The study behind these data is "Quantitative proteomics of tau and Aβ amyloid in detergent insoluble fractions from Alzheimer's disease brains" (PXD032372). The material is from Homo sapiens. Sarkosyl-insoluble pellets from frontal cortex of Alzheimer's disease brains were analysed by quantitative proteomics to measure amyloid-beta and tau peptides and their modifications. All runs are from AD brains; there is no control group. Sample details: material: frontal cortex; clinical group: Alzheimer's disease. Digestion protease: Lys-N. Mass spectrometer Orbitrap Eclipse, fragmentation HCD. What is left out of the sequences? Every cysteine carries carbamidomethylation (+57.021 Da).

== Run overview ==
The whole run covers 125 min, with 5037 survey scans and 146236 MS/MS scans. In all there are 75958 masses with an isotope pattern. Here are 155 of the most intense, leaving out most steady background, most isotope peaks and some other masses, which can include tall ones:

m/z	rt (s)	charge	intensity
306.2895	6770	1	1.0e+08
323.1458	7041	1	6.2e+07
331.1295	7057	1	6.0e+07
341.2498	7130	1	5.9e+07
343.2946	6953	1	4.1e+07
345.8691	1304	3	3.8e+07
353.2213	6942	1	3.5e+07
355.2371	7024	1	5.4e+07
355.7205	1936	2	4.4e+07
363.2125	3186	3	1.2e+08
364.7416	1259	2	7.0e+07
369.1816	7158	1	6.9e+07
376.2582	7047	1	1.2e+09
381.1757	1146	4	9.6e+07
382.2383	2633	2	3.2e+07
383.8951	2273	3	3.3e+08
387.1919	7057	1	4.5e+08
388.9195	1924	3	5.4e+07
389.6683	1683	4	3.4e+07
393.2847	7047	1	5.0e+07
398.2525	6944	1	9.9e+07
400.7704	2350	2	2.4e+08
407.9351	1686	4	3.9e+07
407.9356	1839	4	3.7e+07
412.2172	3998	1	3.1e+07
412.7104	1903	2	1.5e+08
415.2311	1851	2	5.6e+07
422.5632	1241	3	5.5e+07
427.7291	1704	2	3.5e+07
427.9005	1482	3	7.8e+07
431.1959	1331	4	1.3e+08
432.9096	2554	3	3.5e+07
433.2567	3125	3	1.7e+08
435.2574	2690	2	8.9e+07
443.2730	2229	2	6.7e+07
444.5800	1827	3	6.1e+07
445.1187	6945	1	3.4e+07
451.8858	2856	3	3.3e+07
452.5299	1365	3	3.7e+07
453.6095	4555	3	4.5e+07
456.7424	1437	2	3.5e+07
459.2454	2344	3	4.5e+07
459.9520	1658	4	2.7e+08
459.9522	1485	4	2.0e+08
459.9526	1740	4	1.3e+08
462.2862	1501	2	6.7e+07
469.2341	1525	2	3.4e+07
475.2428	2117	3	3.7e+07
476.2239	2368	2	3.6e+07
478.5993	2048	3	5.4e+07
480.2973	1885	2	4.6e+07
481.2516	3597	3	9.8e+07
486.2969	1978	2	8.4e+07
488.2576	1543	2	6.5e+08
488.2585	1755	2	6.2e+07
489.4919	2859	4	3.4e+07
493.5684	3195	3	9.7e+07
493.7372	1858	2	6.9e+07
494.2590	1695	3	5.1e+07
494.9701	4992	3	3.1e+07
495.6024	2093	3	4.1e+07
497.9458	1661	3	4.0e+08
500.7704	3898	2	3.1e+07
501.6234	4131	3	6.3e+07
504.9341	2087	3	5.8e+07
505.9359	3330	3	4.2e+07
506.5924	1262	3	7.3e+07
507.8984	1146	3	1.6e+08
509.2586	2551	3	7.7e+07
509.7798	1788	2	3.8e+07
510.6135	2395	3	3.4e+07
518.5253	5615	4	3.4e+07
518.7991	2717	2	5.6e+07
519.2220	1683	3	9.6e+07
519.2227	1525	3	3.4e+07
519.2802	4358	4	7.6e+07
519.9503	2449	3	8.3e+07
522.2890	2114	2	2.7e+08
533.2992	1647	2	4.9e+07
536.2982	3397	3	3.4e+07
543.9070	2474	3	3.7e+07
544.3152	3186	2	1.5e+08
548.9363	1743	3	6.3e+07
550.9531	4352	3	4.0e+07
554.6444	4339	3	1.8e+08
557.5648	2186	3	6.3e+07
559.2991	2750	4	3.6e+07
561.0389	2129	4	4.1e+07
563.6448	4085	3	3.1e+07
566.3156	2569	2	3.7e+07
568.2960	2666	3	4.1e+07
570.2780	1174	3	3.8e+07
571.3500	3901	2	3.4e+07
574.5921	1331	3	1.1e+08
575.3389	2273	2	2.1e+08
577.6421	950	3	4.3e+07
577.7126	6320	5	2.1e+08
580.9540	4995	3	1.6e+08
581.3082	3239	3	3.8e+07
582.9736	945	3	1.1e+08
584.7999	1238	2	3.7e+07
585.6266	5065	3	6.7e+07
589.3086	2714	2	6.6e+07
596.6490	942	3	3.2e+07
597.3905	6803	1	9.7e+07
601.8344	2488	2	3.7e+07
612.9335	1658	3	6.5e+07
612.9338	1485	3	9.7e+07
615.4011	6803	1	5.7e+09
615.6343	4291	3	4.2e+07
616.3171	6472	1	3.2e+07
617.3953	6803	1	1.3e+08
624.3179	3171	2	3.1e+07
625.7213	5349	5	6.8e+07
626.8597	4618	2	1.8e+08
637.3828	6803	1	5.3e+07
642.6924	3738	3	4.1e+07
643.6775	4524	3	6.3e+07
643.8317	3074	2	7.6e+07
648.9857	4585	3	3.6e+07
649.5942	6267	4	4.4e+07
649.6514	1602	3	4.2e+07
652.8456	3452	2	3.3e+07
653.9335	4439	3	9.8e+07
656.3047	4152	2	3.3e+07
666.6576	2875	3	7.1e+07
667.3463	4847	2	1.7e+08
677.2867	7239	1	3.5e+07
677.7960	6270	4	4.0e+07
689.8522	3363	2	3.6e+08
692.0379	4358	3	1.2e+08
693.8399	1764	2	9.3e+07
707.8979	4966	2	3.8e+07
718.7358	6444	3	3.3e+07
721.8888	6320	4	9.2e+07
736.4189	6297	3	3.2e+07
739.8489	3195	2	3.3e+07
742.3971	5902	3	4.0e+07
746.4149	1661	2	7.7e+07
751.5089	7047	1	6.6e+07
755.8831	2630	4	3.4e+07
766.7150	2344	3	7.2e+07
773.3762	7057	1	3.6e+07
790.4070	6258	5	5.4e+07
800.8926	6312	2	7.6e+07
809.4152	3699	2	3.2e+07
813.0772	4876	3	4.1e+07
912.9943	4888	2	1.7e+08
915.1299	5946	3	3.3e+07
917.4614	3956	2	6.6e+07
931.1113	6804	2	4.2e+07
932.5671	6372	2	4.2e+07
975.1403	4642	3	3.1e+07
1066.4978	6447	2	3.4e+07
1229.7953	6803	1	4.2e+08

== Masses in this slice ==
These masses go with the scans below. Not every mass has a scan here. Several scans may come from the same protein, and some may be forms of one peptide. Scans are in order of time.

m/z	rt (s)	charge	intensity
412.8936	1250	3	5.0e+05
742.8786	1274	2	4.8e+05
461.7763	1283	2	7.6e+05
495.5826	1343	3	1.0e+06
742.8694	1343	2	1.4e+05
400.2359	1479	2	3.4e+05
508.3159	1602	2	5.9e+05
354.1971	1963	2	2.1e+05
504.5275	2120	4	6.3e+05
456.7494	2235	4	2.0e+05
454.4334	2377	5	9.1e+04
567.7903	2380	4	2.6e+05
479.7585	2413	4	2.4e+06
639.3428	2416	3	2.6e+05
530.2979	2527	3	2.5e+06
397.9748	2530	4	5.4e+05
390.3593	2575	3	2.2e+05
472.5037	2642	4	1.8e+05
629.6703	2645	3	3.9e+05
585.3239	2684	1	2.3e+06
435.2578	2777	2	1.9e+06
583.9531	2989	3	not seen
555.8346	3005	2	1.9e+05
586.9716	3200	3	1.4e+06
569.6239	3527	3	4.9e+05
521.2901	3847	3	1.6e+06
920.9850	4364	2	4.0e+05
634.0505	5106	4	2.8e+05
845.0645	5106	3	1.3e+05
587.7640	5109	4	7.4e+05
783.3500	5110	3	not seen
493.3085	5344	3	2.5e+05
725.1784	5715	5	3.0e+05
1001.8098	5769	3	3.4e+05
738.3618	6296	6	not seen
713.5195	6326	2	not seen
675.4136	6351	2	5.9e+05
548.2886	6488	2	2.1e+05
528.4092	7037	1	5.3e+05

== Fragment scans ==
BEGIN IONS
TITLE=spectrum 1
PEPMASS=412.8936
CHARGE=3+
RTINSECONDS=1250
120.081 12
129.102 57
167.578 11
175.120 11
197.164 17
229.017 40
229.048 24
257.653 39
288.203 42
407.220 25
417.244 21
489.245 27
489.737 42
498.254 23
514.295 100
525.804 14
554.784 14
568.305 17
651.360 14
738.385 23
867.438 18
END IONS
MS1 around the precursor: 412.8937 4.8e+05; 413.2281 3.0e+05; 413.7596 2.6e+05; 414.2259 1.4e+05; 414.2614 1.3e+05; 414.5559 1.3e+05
What each peak is:
  175.120 y1
  257.653 y4(2+)
  288.203 y2
  407.220 precursor-NH3(3+)
  417.244 y3
  489.245 y8-H2O(2+)
  489.737 y8-NH3(2+)
  498.254 y8(2+)
  514.295 y4
  554.784 y9(2+)
  568.305 b5-H2O
  651.360 y5
  738.385 y6
  867.438 y7
Putative IDs:
1. KIQESHPELR (99%)
Source protein: Sideroflexin-1 (SFXN1, Q9H9B4)

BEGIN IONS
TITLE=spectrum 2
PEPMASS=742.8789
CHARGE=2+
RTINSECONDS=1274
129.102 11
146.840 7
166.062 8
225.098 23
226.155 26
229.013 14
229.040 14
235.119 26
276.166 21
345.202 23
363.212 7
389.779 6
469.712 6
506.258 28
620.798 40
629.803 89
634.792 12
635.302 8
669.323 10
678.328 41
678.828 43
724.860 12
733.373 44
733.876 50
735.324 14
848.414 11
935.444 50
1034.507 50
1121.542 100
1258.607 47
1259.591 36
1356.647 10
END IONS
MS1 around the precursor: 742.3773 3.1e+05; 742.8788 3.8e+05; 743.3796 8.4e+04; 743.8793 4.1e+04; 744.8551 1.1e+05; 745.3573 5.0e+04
What each peak is:
  225.098 internal HS
  226.155 b2
  235.119 internal PH
  276.166 y2
  345.202 b3-H2O
  363.212 b3
  506.258 y4
  620.798 y11-H2O(2+)
  629.803 y11(2+)
  669.323 y12-H2O(2+)
  678.328 y12(2+)
  678.828 y12(2+) iso1
  733.373 precursor-H2O(2+)
  733.876 precursor-NH3(2+)
  735.324 y6
  848.414 y7
  935.444 y8
  1034.507 y9
  1121.542 y10
  1258.607 y11
Putative IDs:
1. KPHSVSLNDTETR as its M+1 isotope (99%)
Source protein: Vesicle-associated membrane protein-associated protein A (VAPA, Q9P0L0)

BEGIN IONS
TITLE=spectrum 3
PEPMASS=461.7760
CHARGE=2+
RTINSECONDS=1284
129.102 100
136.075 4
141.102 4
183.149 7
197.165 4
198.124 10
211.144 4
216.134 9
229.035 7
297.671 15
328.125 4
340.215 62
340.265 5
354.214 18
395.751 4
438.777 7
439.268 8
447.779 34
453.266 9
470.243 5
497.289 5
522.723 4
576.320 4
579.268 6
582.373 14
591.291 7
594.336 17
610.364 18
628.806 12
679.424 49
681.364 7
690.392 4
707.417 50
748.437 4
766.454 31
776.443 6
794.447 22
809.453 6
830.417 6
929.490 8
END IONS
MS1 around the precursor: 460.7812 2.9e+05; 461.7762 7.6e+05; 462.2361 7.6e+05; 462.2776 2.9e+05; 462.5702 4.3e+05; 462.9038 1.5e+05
What each peak is: no ion series assigned
Putative IDs: none found

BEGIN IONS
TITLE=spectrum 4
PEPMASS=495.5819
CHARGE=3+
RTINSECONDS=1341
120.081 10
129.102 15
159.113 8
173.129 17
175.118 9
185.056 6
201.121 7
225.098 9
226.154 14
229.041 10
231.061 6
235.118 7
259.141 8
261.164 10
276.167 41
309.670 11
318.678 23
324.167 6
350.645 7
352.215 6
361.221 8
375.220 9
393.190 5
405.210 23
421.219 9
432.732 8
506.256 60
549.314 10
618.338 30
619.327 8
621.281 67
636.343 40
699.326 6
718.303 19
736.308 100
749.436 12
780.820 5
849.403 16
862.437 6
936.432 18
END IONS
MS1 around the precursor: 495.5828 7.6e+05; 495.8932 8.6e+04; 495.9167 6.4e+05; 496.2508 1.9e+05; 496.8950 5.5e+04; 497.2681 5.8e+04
What each peak is:
  173.129 internal SL-CO
  175.118 y1
  201.121 internal SL
  225.098 internal HS
  226.154 b2
  231.061 internal N[+0.9840]D
  235.118 internal PH
  259.141 y2-NH3
  276.167 y2
  309.670 b6-H2O(2+)
  318.678 b6(2+)
  324.167 internal HSV
  375.220 b7(2+)
  405.210 y3
  421.219 internal PHSV
  432.732 b8(2+)
  506.256 y4
  549.314 b5
  618.338 b6-H2O
  619.327 b6-NH3
  621.281 y5
  636.343 b6
  718.303 y6-H2O
  736.308 y6
  749.436 b7
  849.403 y7
  936.432 y8
Putative IDs:
1. KPHSVSLN[+0.9840]DTETR (99%)
Source protein: Vesicle-associated membrane protein-associated protein A (VAPA, Q9P0L0)

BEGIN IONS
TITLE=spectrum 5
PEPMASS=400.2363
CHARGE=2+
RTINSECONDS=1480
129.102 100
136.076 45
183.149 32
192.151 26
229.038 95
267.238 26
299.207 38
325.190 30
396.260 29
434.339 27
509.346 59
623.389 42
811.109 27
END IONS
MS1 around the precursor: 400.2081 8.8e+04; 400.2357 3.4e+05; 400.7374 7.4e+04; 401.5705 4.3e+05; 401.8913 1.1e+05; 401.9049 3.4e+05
What each peak is:
  299.207 b3
  396.260 b4
  509.346 b5
  623.389 b6
Putative IDs:
1. KAVPLNAS (90%)
Source protein: Vesicle-associated membrane protein-associated protein A (VAPA, Q9P0L0)

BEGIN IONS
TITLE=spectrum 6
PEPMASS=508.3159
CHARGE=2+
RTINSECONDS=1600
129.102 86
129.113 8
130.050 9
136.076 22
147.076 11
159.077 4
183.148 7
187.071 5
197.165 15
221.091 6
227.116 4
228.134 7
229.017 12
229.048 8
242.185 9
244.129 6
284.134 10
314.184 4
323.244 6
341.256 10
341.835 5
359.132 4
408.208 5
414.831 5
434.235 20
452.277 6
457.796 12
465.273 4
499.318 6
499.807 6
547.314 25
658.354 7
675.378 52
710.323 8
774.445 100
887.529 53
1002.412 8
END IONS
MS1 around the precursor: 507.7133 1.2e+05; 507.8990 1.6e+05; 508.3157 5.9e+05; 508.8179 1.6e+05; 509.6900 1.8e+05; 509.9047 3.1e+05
What each peak is:
  129.113 Imm-R
  159.077 internal AS
  228.134 internal VQ
  242.185 b2
  323.244 b3-H2O
  341.256 b3
  434.235 y4
  499.807 precursor-NH3(2+)
  547.314 y5
  658.354 y6-NH3
  675.378 y6
  774.445 y7
  887.529 y8
Putative IDs:
1. KLVQIASRT (99%)
Source protein: Heterogeneous nuclear ribonucleoprotein U-like protein 2 (HNRNPUL2, Q1KMD3)

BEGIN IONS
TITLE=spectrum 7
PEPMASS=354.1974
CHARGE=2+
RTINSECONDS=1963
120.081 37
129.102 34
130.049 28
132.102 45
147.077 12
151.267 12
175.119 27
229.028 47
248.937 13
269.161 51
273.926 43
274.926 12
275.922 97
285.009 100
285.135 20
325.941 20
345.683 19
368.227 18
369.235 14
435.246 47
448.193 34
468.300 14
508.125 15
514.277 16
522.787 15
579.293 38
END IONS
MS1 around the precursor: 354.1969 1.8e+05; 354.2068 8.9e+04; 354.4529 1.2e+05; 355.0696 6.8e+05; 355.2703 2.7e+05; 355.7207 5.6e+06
What each peak is: no ion series assigned
Putative IDs: unassigned

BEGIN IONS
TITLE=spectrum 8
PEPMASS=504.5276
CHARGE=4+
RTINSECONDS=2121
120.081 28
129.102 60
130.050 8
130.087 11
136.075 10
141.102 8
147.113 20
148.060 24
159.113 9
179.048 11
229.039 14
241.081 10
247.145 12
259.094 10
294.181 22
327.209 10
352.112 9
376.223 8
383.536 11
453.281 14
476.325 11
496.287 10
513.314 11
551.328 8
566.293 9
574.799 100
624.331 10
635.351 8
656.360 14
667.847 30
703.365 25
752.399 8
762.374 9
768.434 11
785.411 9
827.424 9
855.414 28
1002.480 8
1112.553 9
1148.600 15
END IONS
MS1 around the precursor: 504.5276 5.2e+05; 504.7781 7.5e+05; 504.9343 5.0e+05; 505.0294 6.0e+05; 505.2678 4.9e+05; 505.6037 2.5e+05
What each peak is:
  120.081 Imm-F
  129.102 b2(2+)
  130.087 y1-NH3
  147.113 y1
  241.081 internal EE-H2O
  259.094 internal EE
  294.181 y2
  383.536 y9(3+)
  496.287 b5-NH3
  513.314 b5
  566.293 y9-NH3(2+)
  574.799 y9(2+)
  624.331 y10(2+)
  667.847 y11(2+)
  703.365 y12(2+)
  768.434 b8
  1148.600 y9
Putative IDs:
1. KKQAGPASVPLRTEEEFK (90%)
Source protein: Protein disulfide-isomerase A3 (PDIA3, P30101)

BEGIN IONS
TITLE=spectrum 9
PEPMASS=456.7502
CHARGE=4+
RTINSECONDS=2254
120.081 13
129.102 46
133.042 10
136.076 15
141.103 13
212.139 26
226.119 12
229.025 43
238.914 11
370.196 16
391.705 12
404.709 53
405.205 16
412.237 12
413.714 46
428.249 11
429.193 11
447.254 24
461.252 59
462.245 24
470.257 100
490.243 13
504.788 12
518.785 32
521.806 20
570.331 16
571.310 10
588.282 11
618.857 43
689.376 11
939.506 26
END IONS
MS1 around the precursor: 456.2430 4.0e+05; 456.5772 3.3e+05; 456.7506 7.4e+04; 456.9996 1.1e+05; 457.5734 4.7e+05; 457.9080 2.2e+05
What each peak is:
  133.042 Imm-C(cam)
  141.103 b3-H2O(2+)
  428.249 b4
  521.806 y9(2+)
  570.331 y10(2+)
  588.282 b5
  618.857 y11(2+)
Putative IDs:
1. KAVECPPPRTTARLLD (90%)
Source protein: Lysine--tRNA ligase (KARS1, Q15046)

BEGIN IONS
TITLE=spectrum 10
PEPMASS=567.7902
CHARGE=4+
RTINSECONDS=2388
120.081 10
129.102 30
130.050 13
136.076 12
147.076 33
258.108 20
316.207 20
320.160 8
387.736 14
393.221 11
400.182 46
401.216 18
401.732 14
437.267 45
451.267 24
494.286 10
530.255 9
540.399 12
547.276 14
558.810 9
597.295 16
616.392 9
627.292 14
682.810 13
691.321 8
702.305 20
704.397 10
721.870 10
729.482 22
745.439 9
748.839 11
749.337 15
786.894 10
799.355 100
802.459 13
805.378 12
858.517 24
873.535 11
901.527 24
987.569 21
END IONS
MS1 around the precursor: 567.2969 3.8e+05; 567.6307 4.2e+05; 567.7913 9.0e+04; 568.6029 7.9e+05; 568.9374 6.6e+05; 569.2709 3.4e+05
What each peak is:
  120.081 Imm-F
  136.076 Imm-Y
  547.276 y9(2+)
  627.292 y10(2+)
  682.810 y11-NH3(2+)
  691.321 y11(2+)
  748.839 y12(2+)
  749.337 y12(2+) iso1
  805.378 y13(2+)
Putative IDs:
1. KRNFILDQCNVYNSGQRR (90%)
Source protein: Heterogeneous nuclear ribonucleoprotein U-like protein 2 (HNRNPUL2, Q1KMD3)

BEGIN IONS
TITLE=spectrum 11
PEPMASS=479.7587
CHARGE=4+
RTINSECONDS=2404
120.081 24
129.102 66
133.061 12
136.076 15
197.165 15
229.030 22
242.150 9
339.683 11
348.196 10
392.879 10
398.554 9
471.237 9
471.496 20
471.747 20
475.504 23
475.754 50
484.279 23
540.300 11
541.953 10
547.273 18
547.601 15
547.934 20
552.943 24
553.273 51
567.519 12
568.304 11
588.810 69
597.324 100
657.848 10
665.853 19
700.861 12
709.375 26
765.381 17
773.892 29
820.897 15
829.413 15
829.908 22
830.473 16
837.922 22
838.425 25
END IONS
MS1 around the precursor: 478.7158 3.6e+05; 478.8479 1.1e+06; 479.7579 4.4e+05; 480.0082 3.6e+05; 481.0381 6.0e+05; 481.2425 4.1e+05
What each peak is:
  120.081 Imm-F
  133.061 y1
  136.076 Imm-Y
  242.150 internal IQ
  398.554 y9(3+)
  475.504 precursor-NH3(4+)
  475.754 precursor-NH3(4+) iso1
  484.279 y7(2+)
  568.304 b5-H2O
  588.810 y9-NH3(2+)
  597.324 y9(2+)
  665.853 y10(2+)
  700.861 y11-NH3(2+)
  709.375 y11(2+)
  765.381 y12-NH3(2+)
  773.892 y12(2+)
  829.413 y13-NH3(2+)
  829.908 y13-NH3(2+) iso1
  837.922 y13(2+)
  838.425 y13(2+) iso1
Putative IDs:
1. KIQESHPELRRVYFN (99%)
Source protein: Sideroflexin-1 (SFXN1, Q9H9B4)

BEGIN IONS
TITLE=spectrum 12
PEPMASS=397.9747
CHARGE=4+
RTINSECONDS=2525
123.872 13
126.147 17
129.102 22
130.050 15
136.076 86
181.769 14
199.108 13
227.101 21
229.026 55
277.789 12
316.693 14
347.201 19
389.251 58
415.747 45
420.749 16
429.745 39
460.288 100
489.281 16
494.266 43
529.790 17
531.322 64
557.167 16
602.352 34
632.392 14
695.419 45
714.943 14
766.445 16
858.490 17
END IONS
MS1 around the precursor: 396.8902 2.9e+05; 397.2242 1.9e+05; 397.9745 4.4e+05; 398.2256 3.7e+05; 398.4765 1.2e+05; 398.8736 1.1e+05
What each peak is:
  136.076 Imm-Y
  199.108 internal PE-CO
  227.101 internal PE
  389.251 y3
  429.745 b7(2+)
  460.288 y4
  494.266 b8(2+)
  529.790 b9(2+)
  531.322 y5
  695.419 b6
  858.490 b7
Putative IDs:
1. KRLAPEYEAAATRL (90%)
Source protein: Protein disulfide-isomerase A3 (PDIA3, P30101)

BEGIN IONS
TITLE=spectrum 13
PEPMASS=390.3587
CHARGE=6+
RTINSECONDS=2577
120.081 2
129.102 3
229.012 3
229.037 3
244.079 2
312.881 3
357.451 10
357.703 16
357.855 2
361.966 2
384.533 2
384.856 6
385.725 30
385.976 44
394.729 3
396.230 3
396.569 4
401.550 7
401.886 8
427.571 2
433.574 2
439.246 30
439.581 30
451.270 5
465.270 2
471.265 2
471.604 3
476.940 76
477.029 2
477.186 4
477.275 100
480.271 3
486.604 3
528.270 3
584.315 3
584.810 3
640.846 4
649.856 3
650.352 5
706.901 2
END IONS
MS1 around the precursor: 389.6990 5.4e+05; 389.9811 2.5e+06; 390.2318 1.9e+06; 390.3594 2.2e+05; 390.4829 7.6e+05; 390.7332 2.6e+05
What each peak is: no ion series assigned
Putative IDs: not identified

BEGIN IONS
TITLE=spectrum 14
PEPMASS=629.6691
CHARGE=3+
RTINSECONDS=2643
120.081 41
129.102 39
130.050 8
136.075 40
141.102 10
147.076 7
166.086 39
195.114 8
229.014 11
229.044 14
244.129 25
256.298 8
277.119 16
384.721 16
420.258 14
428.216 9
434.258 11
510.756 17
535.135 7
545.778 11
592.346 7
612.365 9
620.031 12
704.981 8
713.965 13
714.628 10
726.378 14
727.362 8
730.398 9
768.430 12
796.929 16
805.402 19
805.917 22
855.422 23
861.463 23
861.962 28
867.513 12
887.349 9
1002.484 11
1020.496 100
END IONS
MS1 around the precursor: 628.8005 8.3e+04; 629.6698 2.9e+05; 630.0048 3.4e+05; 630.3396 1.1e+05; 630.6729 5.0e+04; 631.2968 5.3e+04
Against scan 8, this peptide measures about 128.10 Da lighter. The peaks in common include scan 8's b2(2+) and b8. Shifted by that mass, divided by the ion's charge: that scan's y2 to 166.086 (y1 here), y9 to 1020.496 (y8 here), y9(2+) to 510.756 (y8(2+) here).
What each peak is:
  120.081 Imm-F
  129.102 b2(2+)
  166.086 y1
  277.119 y2-H2O
  384.721 b8(2+)
  434.258 b9(2+)
  510.756 y8(2+)
  592.346 b6-H2O
  726.378 internal PLRTEE
  768.430 b8
  796.929 b15(2+)
  861.463 b16(2+)
  861.962 b16(2+) iso1
  867.513 b9
  1002.484 y8-H2O
  1020.496 y8
Putative IDs:
1. KKQAGPASVPLRTEEEF (90%)
Source protein: Protein disulfide-isomerase A3 (PDIA3, P30101)

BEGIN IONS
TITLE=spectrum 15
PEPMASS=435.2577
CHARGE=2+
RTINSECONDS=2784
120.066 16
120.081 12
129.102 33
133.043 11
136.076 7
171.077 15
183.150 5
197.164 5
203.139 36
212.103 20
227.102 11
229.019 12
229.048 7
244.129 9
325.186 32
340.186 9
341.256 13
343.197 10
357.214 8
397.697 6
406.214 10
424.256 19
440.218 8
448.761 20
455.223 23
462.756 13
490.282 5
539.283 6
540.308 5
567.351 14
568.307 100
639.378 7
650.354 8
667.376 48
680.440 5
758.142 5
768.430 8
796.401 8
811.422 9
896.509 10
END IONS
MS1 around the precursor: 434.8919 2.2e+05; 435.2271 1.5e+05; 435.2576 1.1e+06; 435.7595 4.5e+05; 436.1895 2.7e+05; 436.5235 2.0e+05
What each peak is:
  203.139 y2
  212.103 internal PN
  227.102 b2-NH3
  244.129 b2
  325.186 b6-H2O(2+)
  424.256 internal PNIV
  455.223 b4
  568.307 b5
  639.378 a6
  650.354 b6-NH3
  667.376 b6
Putative IDs:
1. KDPNIVIA (98%)
Source protein: Protein disulfide-isomerase A3 (PDIA3, P30101)

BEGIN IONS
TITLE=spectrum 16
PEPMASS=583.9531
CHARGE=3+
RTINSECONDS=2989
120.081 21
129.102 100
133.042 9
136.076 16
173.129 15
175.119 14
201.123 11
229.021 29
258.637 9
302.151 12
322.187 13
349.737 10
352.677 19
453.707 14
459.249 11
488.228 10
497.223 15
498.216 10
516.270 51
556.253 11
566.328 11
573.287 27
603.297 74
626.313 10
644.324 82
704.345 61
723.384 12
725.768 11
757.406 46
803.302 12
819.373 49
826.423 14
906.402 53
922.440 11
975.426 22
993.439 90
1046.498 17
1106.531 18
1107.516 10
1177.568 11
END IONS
What each peak is:
  120.081 Imm-F
  173.129 internal SL-CO
  175.119 y1
  201.123 internal SL
  258.637 y4(2+)
  302.151 y5(2+)
  322.187 y2
  352.677 y6(2+)
  453.707 y8(2+)
  459.249 y3
  497.223 y9(2+)
  516.270 y4
  573.287 b5
  603.297 y5
  626.313 b6-H2O
  644.324 b6
  704.345 y6
  757.406 b7
  819.373 y7
  826.423 b8-H2O
  906.402 y8
  975.426 y9-H2O
  993.439 y9
  1046.498 b10
  1106.531 y10
  1177.568 y11
Putative IDs:
1. KSLEDALSSDTSGHFR (90%)

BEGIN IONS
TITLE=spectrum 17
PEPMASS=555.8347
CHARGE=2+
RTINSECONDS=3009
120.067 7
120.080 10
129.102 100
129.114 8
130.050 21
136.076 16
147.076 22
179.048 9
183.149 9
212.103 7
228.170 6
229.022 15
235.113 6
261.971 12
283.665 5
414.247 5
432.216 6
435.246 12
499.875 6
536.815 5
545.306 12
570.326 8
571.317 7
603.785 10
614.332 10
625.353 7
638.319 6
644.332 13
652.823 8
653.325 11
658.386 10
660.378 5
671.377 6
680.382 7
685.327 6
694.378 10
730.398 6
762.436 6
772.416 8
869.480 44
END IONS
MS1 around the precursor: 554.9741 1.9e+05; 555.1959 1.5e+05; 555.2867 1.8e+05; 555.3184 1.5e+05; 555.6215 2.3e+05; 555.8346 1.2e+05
What each peak is:
  129.114 Imm-R
  130.050 y1-H2O
  432.216 y4
  435.246 y8(2+)
  545.306 y5
  658.386 y6
  772.416 y7
  869.480 y8
Putative IDs:
1. KLPNLLGRAE (98%)
Source protein: Sorting and assembly machinery component 50 homolog (SAMM50, Q9Y512)

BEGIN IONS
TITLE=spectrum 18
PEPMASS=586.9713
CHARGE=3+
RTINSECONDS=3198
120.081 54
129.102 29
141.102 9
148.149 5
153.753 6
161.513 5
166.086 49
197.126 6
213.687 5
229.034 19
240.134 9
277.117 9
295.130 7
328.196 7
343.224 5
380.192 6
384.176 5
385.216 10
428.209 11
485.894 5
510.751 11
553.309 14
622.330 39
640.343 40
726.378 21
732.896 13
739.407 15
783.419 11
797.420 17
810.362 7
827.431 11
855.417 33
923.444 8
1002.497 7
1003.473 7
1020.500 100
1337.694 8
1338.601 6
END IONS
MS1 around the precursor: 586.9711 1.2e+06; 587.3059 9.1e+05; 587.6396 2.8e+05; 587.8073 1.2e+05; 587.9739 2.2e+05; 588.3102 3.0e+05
Relative to scan 14, this peptide measures about 128.09 Da lighter. The peaks in common include that scan's y1, y8 and y8(2+). Moved by the same mass, divided by the ion's charge: scan 14's b8 to 640.343 (b7 here), b9 to 739.407 (b8 here), b15(2+) to 732.896 (b14(2+) here), b16(2+) to 797.420 (b15(2+) here).
What each peak is:
  120.081 b2-H2O(2+)
  166.086 y1
  240.134 b2-NH3
  277.117 y2-H2O
  295.130 y2
  328.196 b3
  385.216 b4
  510.751 y8(2+)
  553.309 b6
  622.330 b7-H2O
  640.343 b7
  726.378 internal PLRTEE
  732.896 b14(2+)
  739.407 b8
  797.420 b15(2+)
  810.362 y6
  923.444 y7
  1002.497 y8-H2O
  1003.473 y8-NH3
  1020.500 y8
Putative IDs:
1. KQAGPASVPLRTEEEF (99%)
Source protein: Protein disulfide-isomerase A3 (PDIA3, P30101)

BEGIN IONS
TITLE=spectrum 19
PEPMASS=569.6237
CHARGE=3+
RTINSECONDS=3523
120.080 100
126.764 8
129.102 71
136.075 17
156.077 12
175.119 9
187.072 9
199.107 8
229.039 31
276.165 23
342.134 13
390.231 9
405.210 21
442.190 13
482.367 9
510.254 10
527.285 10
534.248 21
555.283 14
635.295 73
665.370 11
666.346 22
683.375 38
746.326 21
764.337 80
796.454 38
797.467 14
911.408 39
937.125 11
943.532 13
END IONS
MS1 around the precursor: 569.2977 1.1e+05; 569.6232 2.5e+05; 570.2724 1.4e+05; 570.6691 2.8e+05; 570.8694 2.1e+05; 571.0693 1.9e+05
What each peak is:
  120.080 Imm-F
  175.119 y1
  276.165 y2
  405.210 y3
  442.190 internal PETN
  534.248 y4
  635.295 y5
  665.370 b6-H2O
  666.346 b6-NH3
  683.375 b6
  746.326 y6-H2O
  764.337 y6
  796.454 b7
  911.408 y7
  943.532 b8
Putative IDs:
1. KLPETNLFETEETR (99%)
Source protein: Lysine--tRNA ligase (KARS1, Q15046)

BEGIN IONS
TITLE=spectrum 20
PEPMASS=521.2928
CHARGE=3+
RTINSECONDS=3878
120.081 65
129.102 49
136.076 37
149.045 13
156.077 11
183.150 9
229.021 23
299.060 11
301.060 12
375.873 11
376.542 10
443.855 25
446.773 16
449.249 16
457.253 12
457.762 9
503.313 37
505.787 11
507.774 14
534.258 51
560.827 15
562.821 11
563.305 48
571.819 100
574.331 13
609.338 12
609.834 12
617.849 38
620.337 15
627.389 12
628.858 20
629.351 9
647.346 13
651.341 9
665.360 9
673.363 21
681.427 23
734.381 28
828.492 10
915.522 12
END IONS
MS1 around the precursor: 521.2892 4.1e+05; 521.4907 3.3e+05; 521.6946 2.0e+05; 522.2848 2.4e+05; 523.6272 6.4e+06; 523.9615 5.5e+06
What each peak is:
  120.081 Imm-F
  534.258 y5
  562.821 b11-H2O(2+)
  571.819 b11(2+)
  647.346 y6
  681.427 b7
  734.381 y7
  828.492 b8
  915.522 b9
Putative IDs:
1. KPLTIGAFSLNSRTG (90%)
Source protein: Copine-5 (CPNE5, Q9HCH3)

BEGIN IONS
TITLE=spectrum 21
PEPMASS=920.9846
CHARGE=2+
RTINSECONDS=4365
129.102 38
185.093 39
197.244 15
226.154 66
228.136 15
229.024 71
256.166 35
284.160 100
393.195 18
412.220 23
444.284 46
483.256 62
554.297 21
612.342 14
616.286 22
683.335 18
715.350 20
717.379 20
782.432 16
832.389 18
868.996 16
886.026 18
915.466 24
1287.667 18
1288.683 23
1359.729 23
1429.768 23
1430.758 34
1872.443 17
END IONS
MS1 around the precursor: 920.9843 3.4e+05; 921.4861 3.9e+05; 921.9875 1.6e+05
What each peak is:
  185.093 b2
  226.154 internal PK
  228.136 internal VQ
  256.166 a3
  284.160 b3
  412.220 b4
  444.284 y4
  483.256 b5
  554.297 b6
  683.335 b7
  717.379 y7
  1287.667 y12
  1429.768 y14
Putative IDs:
1. [+42.0106]-AAVQAAEVKVDGSEPKLS (99%)
Source protein: Lysine--tRNA ligase (KARS1, Q15046)

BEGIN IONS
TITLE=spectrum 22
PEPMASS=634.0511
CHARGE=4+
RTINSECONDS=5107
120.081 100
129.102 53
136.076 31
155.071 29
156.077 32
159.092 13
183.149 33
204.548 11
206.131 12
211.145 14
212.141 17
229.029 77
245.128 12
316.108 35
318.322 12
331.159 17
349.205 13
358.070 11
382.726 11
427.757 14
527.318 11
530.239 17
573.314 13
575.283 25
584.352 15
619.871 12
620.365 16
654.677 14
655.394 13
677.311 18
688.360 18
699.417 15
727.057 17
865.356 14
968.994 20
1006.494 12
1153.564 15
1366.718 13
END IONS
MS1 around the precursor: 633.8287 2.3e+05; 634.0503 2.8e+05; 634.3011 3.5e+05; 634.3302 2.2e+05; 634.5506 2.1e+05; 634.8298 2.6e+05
What each peak is:
  120.081 Imm-F
  136.076 Imm-Y
  156.077 y1
  316.108 y2
  331.159 b3
  530.239 y4
  575.283 b5
  677.311 y5
  688.360 b6
Putative IDs:
1. KSDPFLVFYRSNEDGTFTICH (90%)
Source protein: Copine-5 (CPNE5, Q9HCH3) (or a close relative)

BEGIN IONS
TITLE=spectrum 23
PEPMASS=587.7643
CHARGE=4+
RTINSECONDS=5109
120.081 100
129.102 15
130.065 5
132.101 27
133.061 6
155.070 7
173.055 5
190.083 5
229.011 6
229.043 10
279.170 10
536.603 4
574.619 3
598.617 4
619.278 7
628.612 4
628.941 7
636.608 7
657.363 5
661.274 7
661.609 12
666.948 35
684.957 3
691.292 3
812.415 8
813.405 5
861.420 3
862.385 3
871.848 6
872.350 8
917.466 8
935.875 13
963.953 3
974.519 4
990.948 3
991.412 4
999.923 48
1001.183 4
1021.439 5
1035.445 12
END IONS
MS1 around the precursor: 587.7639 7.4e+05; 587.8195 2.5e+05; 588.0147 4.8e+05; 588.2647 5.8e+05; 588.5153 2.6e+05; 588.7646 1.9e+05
What each peak is:
  120.081 b2-H2O(2+)
  132.101 y1
  279.170 y2
  628.612 b14(3+)
  628.941 b14(3+) iso1
  666.948 b15(3+)
  862.385 b13(2+)
  991.412 b15-NH3(2+)
  999.923 b15(2+)
  1035.445 b16(2+)
Putative IDs:
1. KQSRDCFGCLREWCDAFL (90%)
Source protein: Barrier-to-autointegration factor (BANF1, O75531)

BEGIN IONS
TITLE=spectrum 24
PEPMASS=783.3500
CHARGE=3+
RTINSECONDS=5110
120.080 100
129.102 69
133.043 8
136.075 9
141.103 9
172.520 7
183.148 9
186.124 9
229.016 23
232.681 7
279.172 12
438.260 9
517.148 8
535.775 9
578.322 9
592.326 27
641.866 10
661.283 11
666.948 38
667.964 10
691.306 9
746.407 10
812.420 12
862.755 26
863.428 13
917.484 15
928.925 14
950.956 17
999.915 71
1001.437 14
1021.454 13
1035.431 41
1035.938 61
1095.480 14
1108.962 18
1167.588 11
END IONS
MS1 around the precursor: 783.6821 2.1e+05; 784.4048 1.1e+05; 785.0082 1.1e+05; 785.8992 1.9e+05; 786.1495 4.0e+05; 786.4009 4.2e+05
Same neutral mass as scan 23, at another charge and at about the same time. Recurring here: that scan's b15(2+), b16(2+) and y2.
What each peak is:
  120.080 b2-H2O(2+)
  133.043 Imm-C(cam)
  279.172 y2
  999.915 b15(2+)
  1035.431 b16(2+)
  1035.938 b16(2+) iso1
  1108.962 b17(2+)
Putative IDs:
1. KQSRDCFGCLREWCDAFL (60%)
Source protein: Barrier-to-autointegration factor (BANF1, O75531), if the peptide is right

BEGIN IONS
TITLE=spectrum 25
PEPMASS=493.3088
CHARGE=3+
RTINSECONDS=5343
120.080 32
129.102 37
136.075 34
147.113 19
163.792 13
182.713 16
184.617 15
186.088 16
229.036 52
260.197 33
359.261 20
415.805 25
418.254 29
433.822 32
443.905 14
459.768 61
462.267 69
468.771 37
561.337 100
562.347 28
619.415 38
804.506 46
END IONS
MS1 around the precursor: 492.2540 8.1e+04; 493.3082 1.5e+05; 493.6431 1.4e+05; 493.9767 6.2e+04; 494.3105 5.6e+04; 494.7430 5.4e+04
What each peak is:
  120.080 Imm-F
  129.102 y1-H2O
  136.075 Imm-Y
  147.113 y1
  186.088 internal GQ
  260.197 y2
  359.261 y3
  462.267 b4
  561.337 b5
  619.415 y5
  804.506 y7
Putative IDs:
1. KAYVVLGQFLVLK (99%)
Source protein: Barrier-to-autointegration factor (BANF1, O75531)

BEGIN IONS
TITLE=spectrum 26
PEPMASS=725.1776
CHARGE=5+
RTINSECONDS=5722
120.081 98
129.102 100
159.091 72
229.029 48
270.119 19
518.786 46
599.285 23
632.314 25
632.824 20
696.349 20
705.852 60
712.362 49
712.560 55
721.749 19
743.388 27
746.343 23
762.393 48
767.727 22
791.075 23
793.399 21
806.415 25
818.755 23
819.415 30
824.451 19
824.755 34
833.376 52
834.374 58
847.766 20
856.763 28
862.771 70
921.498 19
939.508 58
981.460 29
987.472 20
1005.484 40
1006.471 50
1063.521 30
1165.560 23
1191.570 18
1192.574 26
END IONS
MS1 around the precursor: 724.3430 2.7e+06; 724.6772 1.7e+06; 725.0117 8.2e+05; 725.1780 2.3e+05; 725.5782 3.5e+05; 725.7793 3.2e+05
What each peak is:
  120.081 Imm-F
  129.102 b2(2+)
  518.786 y9(2+)
  632.314 b11(2+)
  705.852 b12(2+)
  743.388 y6
  762.393 b13(2+)
  791.075 b20(3+)
  824.451 y7-H2O
  824.755 b21(3+)
  862.771 b22(3+)
  921.498 y8-H2O
  939.508 y8
Putative IDs:
1. KKYEGGRELSDFISYLQREATNPPVIQEEKP (90%)
Source protein: Protein disulfide-isomerase A3 (PDIA3, P30101)

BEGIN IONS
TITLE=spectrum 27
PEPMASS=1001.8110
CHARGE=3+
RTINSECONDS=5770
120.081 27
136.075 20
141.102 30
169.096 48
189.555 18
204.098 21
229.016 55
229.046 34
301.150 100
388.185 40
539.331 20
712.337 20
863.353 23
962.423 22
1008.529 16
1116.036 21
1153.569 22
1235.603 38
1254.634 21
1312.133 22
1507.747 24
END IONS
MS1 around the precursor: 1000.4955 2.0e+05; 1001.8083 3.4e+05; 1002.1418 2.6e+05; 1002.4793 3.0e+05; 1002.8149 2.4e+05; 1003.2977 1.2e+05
What each peak is:
  120.081 Imm-F
  136.075 Imm-Y
  141.102 internal PA-CO
  169.096 internal PA
  204.098 y2
  301.150 y3
  388.185 y4
  863.353 b8
  962.423 b9
  1153.569 b21(2+)
Putative IDs:
1. KM[+15.9949]DATANDVPSPYEVRGFPTIYFSPAN (60%)
Source protein: Protein disulfide-isomerase A3 (PDIA3, P30101), if the peptide is right

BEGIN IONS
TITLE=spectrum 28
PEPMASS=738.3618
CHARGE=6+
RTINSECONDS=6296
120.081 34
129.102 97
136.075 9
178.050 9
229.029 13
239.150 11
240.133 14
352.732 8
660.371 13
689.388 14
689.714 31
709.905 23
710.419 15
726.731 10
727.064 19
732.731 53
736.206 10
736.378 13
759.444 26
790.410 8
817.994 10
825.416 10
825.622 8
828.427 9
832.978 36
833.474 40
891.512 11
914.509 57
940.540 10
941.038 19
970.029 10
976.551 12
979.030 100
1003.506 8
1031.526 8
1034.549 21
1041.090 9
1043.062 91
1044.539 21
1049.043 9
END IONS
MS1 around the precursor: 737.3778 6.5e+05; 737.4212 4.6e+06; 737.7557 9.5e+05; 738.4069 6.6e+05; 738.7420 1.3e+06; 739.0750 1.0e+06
What each peak is: no ion series assigned
Putative IDs: unidentified

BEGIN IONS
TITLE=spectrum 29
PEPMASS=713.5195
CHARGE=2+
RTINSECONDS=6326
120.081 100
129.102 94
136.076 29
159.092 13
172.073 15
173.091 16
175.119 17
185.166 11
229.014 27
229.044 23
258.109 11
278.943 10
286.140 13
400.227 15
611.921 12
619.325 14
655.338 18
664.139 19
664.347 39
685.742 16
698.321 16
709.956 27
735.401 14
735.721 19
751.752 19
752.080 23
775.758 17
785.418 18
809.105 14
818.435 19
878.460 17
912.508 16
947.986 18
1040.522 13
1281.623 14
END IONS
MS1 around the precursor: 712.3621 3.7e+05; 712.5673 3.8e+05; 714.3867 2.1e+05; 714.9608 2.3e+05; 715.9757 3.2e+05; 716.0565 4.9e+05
What each peak is: no ion series assigned
Putative IDs: no peptide assigned

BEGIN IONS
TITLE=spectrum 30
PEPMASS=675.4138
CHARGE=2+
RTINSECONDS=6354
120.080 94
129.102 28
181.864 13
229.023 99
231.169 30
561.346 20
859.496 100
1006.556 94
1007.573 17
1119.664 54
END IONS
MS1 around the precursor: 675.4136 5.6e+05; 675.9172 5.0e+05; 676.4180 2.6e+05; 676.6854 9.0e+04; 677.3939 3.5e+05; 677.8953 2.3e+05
What each peak is:
  120.080 Imm-F
  231.169 y2
  561.346 b5
  859.496 b8
  1006.556 b9
  1119.664 b10
Putative IDs:
1. KAYVVLGQFLVL (90%)
Source protein: Barrier-to-autointegration factor (BANF1, O75531)

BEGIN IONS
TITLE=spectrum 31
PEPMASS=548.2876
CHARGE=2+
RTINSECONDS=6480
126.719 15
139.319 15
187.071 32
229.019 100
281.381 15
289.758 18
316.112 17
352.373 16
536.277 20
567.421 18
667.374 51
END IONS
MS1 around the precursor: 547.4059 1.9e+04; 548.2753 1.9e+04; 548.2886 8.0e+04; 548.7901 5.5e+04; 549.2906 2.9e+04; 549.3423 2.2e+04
What each peak is:
  187.071 b2
  316.112 b3
  667.374 y6
Putative IDs:
1. [+42.0106]-SGELPPNINI (90%)
Source protein: Sideroflexin-1 (SFXN1, Q9H9B4)

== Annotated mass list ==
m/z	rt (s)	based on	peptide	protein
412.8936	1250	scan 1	KIQESHPELR	SFXN1
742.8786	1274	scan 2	KPHSVSLNDTETR as its M+1 isotope	VAPA
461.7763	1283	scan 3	unknown	-
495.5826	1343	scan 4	KPHSVSLN[+0.9840]DTETR	VAPA
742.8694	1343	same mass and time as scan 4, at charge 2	KPHSVSLN[+0.9840]DTETR	VAPA
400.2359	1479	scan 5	KAVPLNAS	VAPA
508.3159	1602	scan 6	KLVQIASRT	HNRNPUL2
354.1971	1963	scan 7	unknown	-
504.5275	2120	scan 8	KKQAGPASVPLRTEEEFK	PDIA3
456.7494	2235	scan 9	KAVECPPPRTTARLLD	KARS1
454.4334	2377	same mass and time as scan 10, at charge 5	KRNFILDQCNVYNSGQRR	HNRNPUL2
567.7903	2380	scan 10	KRNFILDQCNVYNSGQRR	HNRNPUL2
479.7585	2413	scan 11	KIQESHPELRRVYFN	SFXN1
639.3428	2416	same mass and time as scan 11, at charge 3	KIQESHPELRRVYFN	SFXN1
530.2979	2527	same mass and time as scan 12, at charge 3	KRLAPEYEAAATRL	PDIA3
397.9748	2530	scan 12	KRLAPEYEAAATRL	PDIA3
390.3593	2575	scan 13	unknown	-
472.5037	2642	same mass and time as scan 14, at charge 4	KKQAGPASVPLRTEEEF	PDIA3
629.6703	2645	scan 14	KKQAGPASVPLRTEEEF	PDIA3
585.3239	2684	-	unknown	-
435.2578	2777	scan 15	KDPNIVIA	PDIA3
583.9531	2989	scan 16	KSLEDALSSDTSGHFR	-
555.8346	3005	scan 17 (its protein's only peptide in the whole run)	KLPNLLGRAE	SAMM50 (rests on one peptide)
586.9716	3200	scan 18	KQAGPASVPLRTEEEF	PDIA3
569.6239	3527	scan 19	KLPETNLFETEETR	KARS1
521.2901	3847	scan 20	KPLTIGAFSLNSRTG	CPNE5
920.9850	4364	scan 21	[+42.0106]-AAVQAAEVKVDGSEPKLS	KARS1
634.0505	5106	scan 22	KSDPFLVFYRSNEDGTFTICH	CPNE5 (or a close relative)
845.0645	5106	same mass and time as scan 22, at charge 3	KSDPFLVFYRSNEDGTFTICH	CPNE5 (or a close relative)
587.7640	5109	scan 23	KQSRDCFGCLREWCDAFL	BANF1
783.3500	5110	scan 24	KQSRDCFGCLREWCDAFL (uncertain)	BANF1, if the peptide is right
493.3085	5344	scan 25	KAYVVLGQFLVLK	BANF1
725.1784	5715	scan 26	KKYEGGRELSDFISYLQREATNPPVIQEEKP	PDIA3
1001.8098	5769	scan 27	KM[+15.9949]DATANDVPSPYEVRGFPTIYFSPAN (uncertain)	PDIA3, if the peptide is right
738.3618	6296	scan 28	unknown	-
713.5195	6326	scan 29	unknown	-
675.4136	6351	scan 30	KAYVVLGQFLVL	BANF1
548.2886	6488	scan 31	[+42.0106]-SGELPPNINI	SFXN1
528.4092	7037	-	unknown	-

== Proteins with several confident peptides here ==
- Scans 1, 11 and 31: 3 peptides of Sideroflexin-1 (SFXN1, Q9H9B4). These scans cover residues 2-11 and 305-319 of its 322 residues.
- Scans 2, 4 and 5: 2 peptides of Vesicle-associated membrane protein-associated protein A (VAPA, Q9P0L0). These scans cover residues 146-153 and 161-173 of its 249 residues.
- Scans 6 and 10: 2 peptides of Heterogeneous nuclear ribonucleoprotein U-like protein 2 (HNRNPUL2, Q1KMD3). These scans cover residues 521-547 of its 747 residues.
- Scans 8, 12, 14, 15, 18 and 26: 6 peptides of Protein disulfide-isomerase A3 (PDIA3, P30101). These scans cover residues 61-74, 129-146, 425-432 and 465-495 of its 505 residues. Scan 27 may belong here too.
- Scans 9, 19 and 21: 3 peptides of Lysine--tRNA ligase (KARS1, Q15046). These scans cover residues 2-19, 407-420 and 430-445 of its 597 residues.
- Scans 20 and 22: 2 peptides of Copine-5 (CPNE5, Q9HCH3). These scans cover residues 132-146 and 196-216 of its 593 residues. 1 of the peptides could also come from a close relative.
- Scans 23, 25 and 30: 3 peptides of Barrier-to-autointegration factor (BANF1, O75531). These scans cover residues 41-53 and 72-89 of its 89 residues. Scan 24 may belong here too.